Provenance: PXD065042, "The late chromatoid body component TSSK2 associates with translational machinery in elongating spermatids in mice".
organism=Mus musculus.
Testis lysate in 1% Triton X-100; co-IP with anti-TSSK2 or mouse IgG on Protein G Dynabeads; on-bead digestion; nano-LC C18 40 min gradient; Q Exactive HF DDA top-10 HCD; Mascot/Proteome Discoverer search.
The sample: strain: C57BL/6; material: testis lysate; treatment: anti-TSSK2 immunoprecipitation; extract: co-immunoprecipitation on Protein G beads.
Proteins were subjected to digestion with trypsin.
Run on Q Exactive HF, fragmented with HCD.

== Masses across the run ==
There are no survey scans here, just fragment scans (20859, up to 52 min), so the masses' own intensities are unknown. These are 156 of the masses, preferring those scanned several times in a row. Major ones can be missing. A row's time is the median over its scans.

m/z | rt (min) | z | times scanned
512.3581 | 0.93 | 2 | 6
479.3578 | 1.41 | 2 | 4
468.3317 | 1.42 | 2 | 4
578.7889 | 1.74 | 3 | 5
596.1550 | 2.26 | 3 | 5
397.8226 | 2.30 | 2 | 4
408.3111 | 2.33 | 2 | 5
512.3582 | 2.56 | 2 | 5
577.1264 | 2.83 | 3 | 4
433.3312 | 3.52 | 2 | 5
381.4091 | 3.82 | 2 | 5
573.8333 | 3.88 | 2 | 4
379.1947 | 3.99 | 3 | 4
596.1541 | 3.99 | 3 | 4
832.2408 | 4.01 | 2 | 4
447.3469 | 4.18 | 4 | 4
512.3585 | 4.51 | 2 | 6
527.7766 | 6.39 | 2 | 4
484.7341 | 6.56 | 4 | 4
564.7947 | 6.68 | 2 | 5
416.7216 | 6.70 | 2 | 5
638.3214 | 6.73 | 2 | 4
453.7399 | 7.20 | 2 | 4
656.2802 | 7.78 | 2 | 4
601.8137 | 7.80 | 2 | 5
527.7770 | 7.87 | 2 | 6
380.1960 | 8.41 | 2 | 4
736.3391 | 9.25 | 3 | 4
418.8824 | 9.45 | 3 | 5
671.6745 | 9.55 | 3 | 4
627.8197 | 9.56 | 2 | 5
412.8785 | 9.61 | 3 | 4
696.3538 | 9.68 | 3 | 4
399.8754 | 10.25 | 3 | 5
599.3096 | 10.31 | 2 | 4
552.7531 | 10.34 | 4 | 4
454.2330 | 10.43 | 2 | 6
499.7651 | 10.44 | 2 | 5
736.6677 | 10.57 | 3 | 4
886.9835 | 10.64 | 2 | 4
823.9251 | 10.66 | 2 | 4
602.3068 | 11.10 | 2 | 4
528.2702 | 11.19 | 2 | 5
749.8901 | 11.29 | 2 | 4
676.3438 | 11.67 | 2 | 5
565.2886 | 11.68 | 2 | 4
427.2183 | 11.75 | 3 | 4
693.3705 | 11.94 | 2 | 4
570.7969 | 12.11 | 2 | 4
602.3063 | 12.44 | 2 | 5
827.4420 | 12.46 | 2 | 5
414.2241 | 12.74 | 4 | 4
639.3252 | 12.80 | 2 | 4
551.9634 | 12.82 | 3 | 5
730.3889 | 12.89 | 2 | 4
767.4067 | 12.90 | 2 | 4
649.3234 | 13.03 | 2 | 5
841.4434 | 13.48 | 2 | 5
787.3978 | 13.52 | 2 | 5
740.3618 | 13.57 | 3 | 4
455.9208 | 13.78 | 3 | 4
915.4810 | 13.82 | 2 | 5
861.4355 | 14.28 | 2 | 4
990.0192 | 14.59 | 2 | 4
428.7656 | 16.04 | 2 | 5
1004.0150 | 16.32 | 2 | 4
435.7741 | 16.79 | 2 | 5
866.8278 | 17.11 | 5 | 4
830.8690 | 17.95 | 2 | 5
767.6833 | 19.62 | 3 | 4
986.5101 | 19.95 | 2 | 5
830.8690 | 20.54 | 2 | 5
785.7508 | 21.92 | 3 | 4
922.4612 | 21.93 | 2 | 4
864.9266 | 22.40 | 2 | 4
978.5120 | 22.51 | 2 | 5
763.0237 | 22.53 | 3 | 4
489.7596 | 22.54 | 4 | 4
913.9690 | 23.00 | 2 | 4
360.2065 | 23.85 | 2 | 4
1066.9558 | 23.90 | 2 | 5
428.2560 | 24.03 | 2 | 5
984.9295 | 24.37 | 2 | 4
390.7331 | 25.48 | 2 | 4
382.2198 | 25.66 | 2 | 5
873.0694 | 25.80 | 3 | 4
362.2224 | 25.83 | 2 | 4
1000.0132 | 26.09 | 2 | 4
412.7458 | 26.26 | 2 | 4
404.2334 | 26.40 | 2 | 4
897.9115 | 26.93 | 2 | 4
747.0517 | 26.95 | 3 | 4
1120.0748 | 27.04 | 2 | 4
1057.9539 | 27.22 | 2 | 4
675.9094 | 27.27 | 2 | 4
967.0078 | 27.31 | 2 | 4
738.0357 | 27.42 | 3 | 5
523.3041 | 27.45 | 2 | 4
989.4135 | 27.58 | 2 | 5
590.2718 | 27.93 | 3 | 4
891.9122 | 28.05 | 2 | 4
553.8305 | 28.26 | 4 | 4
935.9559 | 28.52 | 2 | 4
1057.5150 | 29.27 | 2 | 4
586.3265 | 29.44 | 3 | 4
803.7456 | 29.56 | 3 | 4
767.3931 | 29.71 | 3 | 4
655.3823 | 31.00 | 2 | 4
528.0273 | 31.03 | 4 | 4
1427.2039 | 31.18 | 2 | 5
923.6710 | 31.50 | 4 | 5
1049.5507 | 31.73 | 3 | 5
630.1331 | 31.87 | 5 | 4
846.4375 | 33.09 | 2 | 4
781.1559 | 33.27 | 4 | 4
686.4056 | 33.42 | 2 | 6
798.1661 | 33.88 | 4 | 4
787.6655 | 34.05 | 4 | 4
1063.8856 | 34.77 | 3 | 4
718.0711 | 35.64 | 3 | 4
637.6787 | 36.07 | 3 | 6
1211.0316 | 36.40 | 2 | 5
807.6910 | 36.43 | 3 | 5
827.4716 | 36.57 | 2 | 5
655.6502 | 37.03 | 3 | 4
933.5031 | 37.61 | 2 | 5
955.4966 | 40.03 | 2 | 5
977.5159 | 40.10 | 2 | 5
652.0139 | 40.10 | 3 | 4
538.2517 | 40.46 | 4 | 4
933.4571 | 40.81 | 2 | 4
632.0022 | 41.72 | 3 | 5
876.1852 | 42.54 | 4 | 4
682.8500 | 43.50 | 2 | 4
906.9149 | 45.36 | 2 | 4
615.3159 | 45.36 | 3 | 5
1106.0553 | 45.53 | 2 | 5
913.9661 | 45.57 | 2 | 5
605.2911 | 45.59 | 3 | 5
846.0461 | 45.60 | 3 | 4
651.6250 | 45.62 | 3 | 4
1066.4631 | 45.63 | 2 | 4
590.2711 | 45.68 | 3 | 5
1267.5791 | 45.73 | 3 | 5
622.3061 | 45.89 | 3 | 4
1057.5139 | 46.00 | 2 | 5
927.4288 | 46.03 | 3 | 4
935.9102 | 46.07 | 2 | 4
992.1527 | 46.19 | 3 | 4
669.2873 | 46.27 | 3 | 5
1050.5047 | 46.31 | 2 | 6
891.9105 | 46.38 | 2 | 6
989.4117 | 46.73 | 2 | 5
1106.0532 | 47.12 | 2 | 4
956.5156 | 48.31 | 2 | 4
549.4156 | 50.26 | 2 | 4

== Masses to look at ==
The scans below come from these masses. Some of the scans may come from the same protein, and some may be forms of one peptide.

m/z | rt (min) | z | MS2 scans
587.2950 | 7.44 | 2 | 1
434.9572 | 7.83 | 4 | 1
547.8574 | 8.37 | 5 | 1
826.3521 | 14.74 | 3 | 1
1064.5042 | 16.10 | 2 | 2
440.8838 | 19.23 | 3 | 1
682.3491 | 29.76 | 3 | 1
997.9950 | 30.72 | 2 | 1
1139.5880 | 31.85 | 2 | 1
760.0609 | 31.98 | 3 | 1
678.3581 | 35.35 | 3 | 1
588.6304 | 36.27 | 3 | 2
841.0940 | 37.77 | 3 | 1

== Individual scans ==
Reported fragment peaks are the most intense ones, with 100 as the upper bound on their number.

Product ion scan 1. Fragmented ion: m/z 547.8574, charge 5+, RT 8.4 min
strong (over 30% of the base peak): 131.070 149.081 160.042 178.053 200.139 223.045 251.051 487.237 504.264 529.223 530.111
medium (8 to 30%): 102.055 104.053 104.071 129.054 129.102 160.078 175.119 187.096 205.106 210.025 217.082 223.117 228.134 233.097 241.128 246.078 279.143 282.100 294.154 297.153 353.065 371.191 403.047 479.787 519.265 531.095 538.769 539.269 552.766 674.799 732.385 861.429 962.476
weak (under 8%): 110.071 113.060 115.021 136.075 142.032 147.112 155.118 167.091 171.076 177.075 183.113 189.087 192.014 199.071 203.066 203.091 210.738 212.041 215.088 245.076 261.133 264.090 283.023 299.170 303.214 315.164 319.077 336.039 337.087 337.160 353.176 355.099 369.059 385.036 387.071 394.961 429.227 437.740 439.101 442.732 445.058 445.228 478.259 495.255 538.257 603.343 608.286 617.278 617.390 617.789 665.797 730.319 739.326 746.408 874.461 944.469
Proposed sequence: NLAKPGVTSTSDSEDEDDQEGEKKR
Confidence: highly likely, 90%
Protein: PC4 and SFRS1-interacting protein (Psip1, Q99JF8)
What each peak is:
102.06: immonium E
175.12: y1
200.14: a2
228.13: b2
299.17: b3
303.21: y2
429.23: y7-NH3++
437.74: y7++
495.26: y8++
552.77: y9++
608.29: y10-H2O++
617.28: y10++
665.80: y11-H2O++
674.80: y11++
730.32: y12-H2O++
739.33: y12++
746.41: y6
874.46: y7

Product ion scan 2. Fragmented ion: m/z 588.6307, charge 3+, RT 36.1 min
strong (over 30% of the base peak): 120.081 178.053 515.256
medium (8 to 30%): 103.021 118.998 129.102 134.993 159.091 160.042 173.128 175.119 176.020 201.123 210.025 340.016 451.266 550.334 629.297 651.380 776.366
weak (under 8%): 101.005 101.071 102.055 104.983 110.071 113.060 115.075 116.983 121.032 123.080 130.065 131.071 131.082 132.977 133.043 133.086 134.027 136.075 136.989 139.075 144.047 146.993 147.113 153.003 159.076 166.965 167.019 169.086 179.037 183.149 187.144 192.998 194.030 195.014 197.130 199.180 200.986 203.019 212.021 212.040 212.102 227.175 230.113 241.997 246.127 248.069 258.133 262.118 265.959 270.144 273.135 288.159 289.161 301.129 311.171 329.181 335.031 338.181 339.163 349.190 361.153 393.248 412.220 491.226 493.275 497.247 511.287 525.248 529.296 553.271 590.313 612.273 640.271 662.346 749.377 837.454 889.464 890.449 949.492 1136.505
Proposed sequence: SIQTVVSC(+57.02)LFNPENR
Confidence: almost certain, 99%
Protein: Deleted in azoospermia-like (Dazl, Q64368)
What each peak is:
101.07: immonium Q
102.06: immonium E
120.08: immonium F
133.04: immonium C(cam)
173.13: a2
175.12: y1
201.12: b2
258.13: y4++
289.16: y2
311.17: b3-H2O
329.18: b3
361.15: internal SC(+57.02)L
412.22: b4-H2O
497.25: y4-H2O
511.29: b5-H2O
515.26: y4
525.25: y8++
529.30: b5
612.27: y5-NH3
629.30: y5
776.37: y6
1136.51: y9

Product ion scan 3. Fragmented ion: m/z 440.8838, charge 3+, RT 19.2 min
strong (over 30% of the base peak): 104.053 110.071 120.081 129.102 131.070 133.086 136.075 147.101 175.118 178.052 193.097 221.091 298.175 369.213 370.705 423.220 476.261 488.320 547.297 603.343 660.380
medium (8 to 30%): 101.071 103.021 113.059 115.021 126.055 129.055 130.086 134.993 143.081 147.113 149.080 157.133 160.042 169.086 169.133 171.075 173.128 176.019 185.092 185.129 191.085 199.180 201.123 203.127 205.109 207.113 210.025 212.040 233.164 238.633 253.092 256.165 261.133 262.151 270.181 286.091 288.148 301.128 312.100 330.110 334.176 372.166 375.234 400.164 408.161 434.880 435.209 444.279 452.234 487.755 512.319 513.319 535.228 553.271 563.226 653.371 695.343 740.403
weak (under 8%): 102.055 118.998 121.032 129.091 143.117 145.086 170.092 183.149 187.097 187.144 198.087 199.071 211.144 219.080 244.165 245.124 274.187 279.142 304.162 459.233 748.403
Proposed sequence: QSMAYHDLLSR
Confidence: almost certain, 99%
Protein: Cytoplasmic dynein 2 intermediate chain 1 (Dync2i1, Q8C761)
What each peak is:
101.07: a1
104.05: immonium M
110.07: immonium H
136.08: immonium Y
175.12: y1
198.09: b2-H2O
199.07: b2-NH3
245.12: y2-NH3
262.15: y2
330.11: b3-NH3
370.71: y6++
372.17: internal AYH
375.23: y3
400.16: b4-H2O
408.16: b7-H2O++
434.88: precursor-H2O+++
435.21: precursor-NH3+++
452.23: y7++
487.76: y8++
488.32: y4
553.27: y9++
563.23: b5-H2O
603.34: y5
740.40: y6

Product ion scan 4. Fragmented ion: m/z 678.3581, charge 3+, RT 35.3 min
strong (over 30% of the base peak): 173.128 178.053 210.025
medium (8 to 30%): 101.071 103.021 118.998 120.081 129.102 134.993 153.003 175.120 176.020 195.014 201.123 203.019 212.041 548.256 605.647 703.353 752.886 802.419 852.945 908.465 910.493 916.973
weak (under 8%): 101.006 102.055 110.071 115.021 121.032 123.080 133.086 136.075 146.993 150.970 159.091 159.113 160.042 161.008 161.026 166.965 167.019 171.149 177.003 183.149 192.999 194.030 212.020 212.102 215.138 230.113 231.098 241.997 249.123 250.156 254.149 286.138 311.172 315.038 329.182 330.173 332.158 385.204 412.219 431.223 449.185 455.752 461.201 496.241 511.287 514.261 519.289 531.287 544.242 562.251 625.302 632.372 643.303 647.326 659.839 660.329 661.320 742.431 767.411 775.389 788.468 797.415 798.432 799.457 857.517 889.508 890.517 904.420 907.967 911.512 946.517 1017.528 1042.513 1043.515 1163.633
Compared with scan 2, this peptide measures about 269.18 Da heavier. Recurring here: that scan's b2, b3 and y1. Shifted by that mass, divided by the ion's charge: that scan's y8++ to 659.84 (y10++ here).
Proposed sequence: SIQTVVSC(+57.02)LFNPENRLR
Confidence: highly likely, 90%
Protein: Deleted in azoospermia-like (Dazl, Q64368)
What each peak is:
101.07: immonium Q
102.06: immonium E
120.08: immonium F
173.13: a2
175.12: y1
201.12: b2
311.17: b3-H2O
329.18: b3
412.22: b4-H2O
511.29: b5-H2O
659.84: y10++
703.35: y11++
752.89: y12++
767.41: y6-NH3
802.42: y13++
852.95: y14++
907.97: y15-H2O++
908.47: y15-NH3++
916.97: y15++

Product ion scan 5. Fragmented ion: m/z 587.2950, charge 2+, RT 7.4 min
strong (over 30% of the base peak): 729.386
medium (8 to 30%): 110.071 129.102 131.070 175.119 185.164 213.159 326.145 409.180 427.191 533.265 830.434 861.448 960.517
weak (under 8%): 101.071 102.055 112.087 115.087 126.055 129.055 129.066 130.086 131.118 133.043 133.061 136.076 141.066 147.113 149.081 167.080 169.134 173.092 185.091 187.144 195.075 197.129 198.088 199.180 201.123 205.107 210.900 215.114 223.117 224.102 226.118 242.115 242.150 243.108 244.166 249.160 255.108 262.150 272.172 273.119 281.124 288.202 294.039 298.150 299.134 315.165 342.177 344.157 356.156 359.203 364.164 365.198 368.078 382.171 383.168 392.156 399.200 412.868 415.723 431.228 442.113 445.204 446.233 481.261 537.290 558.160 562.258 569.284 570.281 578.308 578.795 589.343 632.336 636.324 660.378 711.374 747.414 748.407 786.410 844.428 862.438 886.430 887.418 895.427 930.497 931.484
Proposed sequence: AGGGTTPVSSPSR
Confidence: almost certain, 99%
Protein: Microtubule cross-linking factor 1 (Mtcl1, Q3UHU5)
What each peak is:
101.07: a2
112.09: immonium R-NH3
129.07: b2
175.12: y1
215.11: a4
243.11: b4
262.15: y2
273.12: internal GGGT
326.15: b5-H2O
342.18: y3-NH3
344.16: b5
359.20: y3
365.20: y7++
415.72: y8++
427.19: b6-H2O
445.20: b6
446.23: y4
533.27: y5
632.34: y6
711.37: y7-H2O
729.39: y7
830.43: y8
931.48: y9

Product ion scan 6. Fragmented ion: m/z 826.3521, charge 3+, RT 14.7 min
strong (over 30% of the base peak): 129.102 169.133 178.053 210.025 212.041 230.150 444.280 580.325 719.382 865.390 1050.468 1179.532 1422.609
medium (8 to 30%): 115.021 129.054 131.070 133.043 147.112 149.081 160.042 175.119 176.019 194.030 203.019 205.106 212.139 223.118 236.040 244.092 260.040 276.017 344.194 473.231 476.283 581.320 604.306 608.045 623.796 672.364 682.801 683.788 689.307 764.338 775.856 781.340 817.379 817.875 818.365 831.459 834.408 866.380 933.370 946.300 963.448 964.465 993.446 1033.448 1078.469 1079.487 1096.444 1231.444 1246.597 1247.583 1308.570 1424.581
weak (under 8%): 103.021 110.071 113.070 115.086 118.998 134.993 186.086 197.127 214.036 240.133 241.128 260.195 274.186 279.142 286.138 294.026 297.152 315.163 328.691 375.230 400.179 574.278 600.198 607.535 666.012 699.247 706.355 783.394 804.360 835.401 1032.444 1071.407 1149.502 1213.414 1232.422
Proposed sequence: not identified

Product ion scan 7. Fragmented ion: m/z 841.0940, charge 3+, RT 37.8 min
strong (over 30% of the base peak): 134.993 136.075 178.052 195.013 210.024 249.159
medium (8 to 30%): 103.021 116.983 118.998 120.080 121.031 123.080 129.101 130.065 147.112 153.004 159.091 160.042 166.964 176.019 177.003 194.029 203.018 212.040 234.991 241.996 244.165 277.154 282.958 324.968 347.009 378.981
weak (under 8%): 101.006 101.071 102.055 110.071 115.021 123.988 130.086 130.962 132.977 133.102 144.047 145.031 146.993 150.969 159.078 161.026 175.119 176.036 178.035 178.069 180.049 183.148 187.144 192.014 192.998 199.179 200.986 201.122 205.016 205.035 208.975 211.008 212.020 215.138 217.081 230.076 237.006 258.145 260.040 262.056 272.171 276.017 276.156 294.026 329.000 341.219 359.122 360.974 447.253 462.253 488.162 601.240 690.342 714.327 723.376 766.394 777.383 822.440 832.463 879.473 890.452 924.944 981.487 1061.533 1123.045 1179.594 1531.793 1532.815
Proposed sequence: YLNDEELITQQLNDLEKSVEK
Confidence: highly likely, 90%
Protein: SRC kinase signaling inhibitor 1 (Srcin1, Q9QWI6)
What each peak is:
101.07: immonium Q
102.06: immonium E
129.10: y1-H2O
130.07: y2-NH3++
130.09: y1-NH3
136.08: immonium Y
147.11: y1
249.16: a2
258.15: y2-H2O
276.16: y2
277.15: b2
462.25: y4
766.39: y13++
832.46: y7
879.47: y15++
1061.53: y9
1123.05: y19++
1179.59: y20++
1531.79: y13

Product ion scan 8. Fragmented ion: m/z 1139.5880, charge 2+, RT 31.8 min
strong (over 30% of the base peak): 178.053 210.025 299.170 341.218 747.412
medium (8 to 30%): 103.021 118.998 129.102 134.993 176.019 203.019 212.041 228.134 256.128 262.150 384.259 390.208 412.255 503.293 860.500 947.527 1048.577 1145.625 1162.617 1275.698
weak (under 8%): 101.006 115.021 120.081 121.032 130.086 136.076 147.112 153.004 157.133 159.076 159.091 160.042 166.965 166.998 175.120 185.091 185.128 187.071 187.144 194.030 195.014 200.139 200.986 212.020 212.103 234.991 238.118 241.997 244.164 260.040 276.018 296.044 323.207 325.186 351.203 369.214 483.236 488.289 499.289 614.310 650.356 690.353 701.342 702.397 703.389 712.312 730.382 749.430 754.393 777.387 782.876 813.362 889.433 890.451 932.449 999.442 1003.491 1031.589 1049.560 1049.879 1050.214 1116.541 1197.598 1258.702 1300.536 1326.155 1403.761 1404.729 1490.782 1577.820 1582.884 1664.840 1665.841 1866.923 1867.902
Proposed sequence: ALNISDSSSQLNTSLPFLQSR
Confidence: almost certain, 99%
Protein: Cytoplasmic dynein 2 intermediate chain 1 (Dync2i1, Q8C761)
What each peak is:
120.08: immonium F
157.13: a2
175.12: y1
185.13: b2
262.15: y2
299.17: b3
341.22: internal LNI
384.26: a4
390.21: y3
412.26: b4
499.29: b5
503.29: y4
614.31: b6
650.36: y5
701.34: b7
702.40: y12++
730.38: y6-NH3
747.41: y6
860.50: y7
890.45: y16++
947.53: y8
1048.58: y9
1116.54: b11
1162.62: y10
1275.70: y11
1403.76: y12
1490.78: y13
1577.82: y14
1664.84: y15
1665.84: y15 isotope
1866.92: y17

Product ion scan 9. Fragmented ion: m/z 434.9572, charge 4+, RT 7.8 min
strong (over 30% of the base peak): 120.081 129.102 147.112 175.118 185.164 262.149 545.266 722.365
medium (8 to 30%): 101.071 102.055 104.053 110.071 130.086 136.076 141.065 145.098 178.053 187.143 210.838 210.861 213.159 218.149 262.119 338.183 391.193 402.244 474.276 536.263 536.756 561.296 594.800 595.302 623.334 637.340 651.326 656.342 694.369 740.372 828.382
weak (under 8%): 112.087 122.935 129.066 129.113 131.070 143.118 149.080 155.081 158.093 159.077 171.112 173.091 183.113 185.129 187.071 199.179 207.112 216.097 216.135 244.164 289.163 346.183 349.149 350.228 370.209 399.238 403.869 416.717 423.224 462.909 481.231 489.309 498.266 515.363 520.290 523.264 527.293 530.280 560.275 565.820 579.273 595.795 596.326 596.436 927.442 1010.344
Proposed sequence: FNSQSQAEAHYKGNR
Confidence: almost certain, 99%
Protein: Zinc finger protein 385A (Znf385a, Q8VD12)
What each peak is:
101.07: immonium Q
102.06: immonium E
110.07: immonium H
112.09: immonium R-NH3
120.08: immonium F
129.11: immonium R
136.08: immonium Y
158.09: y1-NH3
175.12: y1
262.12: b2
289.16: y2
346.18: y3
349.15: b3
423.22: y7++
474.28: y4
523.26: y9++
637.34: y5

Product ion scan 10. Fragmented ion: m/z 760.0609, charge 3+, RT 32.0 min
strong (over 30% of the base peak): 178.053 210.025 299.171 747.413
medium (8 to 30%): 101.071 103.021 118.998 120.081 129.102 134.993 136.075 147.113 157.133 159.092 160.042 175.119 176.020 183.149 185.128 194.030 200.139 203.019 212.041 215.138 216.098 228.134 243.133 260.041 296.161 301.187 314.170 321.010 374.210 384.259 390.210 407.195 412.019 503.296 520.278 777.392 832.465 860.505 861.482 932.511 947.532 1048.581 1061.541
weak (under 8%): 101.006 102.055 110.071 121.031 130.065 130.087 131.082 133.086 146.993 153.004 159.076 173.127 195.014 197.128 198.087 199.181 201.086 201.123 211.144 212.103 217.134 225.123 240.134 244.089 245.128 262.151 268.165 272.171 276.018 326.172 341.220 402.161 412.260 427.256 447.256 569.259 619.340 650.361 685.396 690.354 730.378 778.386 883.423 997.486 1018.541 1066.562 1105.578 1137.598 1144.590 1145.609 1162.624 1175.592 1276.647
The same neutral mass as scan 8, in a different charge state and at about the same time. Shared peaks include scan 8's y3, y4, y5, y6, y7, y8, y9 and y10.
Proposed sequence: ALNISDSSSQLNTSLPFLQSR
Confidence: almost certain, 99%
Protein: Cytoplasmic dynein 2 intermediate chain 1 (Dync2i1, Q8C761)
What each peak is:
101.07: immonium Q
120.08: immonium F
157.13: a2
175.12: y1
185.13: b2
245.13: y2-NH3
262.15: y2
299.17: b3
341.22: internal LNI
374.21: y6++
384.26: a4
390.21: y3
412.26: b4
503.30: y4
650.36: y5
730.38: y6-NH3
747.41: y6
860.51: y7
947.53: y8
1048.58: y9
1145.61: y10-NH3
1162.62: y10

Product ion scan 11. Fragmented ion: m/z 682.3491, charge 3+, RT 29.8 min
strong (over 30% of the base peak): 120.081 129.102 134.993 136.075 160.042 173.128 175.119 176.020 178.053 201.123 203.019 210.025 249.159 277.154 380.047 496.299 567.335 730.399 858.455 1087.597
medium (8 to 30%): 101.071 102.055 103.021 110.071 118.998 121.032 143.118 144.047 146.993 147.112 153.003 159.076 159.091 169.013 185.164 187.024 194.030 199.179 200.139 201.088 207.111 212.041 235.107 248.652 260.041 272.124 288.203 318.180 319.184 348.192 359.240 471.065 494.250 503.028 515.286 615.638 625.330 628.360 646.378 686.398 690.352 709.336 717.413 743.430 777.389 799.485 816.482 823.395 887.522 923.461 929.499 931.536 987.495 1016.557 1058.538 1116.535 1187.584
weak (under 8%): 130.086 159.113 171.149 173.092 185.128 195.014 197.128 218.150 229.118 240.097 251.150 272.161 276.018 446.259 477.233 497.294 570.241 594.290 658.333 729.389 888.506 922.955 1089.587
Proposed sequence: SLAKDLTEAEEQYAHALR
Confidence: almost certain, 99%
Protein: Dynein regulatory complex subunit 2 (Ccdc65, Q8VHI7)
What each peak is:
101.07: immonium Q
102.06: immonium E
110.07: immonium H
136.08: immonium Y
173.13: a2
175.12: y1
201.12: b2
248.65: y4++
272.16: b3
288.20: y2
359.24: y3
494.25: y8++
496.30: y4
515.29: b5
567.34: y5
594.29: b11++
615.64: y16+++
628.36: b6
658.33: b12++
709.34: y12++
730.40: y6
823.40: y14++
858.46: b8
922.96: y16++
923.46: y16++ isotope
929.50: b9
987.50: y8
1058.54: b10
1116.54: y9
1187.58: b11

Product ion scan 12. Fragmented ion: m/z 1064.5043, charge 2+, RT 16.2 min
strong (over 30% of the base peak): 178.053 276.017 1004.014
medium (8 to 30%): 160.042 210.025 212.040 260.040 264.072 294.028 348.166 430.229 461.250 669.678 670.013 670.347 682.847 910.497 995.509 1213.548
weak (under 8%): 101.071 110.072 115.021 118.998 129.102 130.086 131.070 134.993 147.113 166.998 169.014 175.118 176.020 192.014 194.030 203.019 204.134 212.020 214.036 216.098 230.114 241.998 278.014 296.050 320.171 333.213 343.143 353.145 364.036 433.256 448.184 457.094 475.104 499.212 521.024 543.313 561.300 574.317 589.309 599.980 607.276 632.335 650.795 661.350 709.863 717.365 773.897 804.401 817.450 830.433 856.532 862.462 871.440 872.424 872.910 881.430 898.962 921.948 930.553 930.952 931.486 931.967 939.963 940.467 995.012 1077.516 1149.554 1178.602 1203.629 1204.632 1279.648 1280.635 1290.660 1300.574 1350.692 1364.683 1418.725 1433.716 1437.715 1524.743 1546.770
Proposed sequence: EASTQSSSATTSQGYVLPEGK
Confidence: highly likely, 90%
Protein: Deleted in azoospermia-like (Dazl, Q64368)
What each peak is:
101.07: immonium Q
129.10: y1-H2O
130.09: y1-NH3
147.11: y1
204.13: y2
430.23: y4
499.21: b5-H2O
543.31: y5
862.46: y8
1178.60: y11
1279.65: y12
1350.69: y13
1437.72: y14
1524.74: y15

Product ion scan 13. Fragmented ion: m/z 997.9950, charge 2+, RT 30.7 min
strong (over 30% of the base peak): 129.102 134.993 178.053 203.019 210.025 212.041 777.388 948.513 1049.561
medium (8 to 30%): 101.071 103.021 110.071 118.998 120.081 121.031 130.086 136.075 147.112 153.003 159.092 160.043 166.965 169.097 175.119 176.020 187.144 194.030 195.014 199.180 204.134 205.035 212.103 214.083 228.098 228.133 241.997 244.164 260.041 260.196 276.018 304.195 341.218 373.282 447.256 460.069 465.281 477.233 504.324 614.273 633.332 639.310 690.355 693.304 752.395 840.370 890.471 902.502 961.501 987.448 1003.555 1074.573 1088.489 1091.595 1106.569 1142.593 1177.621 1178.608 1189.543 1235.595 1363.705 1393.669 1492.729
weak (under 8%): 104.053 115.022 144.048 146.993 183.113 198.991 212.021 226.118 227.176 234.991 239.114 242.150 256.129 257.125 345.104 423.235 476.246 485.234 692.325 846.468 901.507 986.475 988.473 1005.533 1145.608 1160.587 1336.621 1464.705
Proposed sequence: GSSLGTEWQTPVISETFR
Confidence: almost certain, 99%
Protein: Centrosomal protein of 85 kDa (Cep85, Q8BMK0)
What each peak is:
101.07: immonium Q
120.08: immonium F
159.09: immonium W
175.12: y1
214.08: b3-H2O
423.24: y3
485.23: b6-H2O
614.27: b7-H2O
639.31: y5
752.40: y6
948.51: y8
1049.56: y9
1160.59: y10-NH3
1177.62: y10
1363.71: y11

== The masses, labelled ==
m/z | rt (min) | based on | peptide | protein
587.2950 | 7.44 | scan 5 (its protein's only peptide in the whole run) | AGGGTTPVSSPSR | Mtcl1 (rests on one peptide)
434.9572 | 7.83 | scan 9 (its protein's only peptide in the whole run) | FNSQSQAEAHYKGNR | Znf385a (rests on one peptide)
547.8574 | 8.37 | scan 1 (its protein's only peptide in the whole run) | NLAKPGVTSTSDSEDEDDQEGEKKR | Psip1 (rests on one peptide)
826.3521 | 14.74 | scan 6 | unassigned | -
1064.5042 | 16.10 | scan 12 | EASTQSSSATTSQGYVLPEGK | Dazl
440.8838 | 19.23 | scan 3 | QSMAYHDLLSR | Dync2i1
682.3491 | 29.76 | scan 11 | SLAKDLTEAEEQYAHALR | Ccdc65
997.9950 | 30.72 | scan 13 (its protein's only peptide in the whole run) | GSSLGTEWQTPVISETFR | Cep85 (rests on one peptide)
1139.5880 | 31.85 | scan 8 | ALNISDSSSQLNTSLPFLQSR | Dync2i1
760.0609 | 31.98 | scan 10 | ALNISDSSSQLNTSLPFLQSR | Dync2i1
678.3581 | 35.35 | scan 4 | SIQTVVSC(+57.02)LFNPENRLR | Dazl
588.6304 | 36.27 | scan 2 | SIQTVVSC(+57.02)LFNPENR | Dazl
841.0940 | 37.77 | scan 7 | YLNDEELITQQLNDLEKSVEK | Srcin1

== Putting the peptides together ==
- Scans 2, 4 and 12: 3 peptides of Deleted in azoospermia-like (Dazl, Q64368). These scans cover residues 16-36 and 251-267 of its 298 residues.
- Scans 3, 8 and 10: 2 peptides of Cytoplasmic dynein 2 intermediate chain 1 (Dync2i1, Q8C761). These scans cover residues 139-149 and 565-585 of its 999 residues.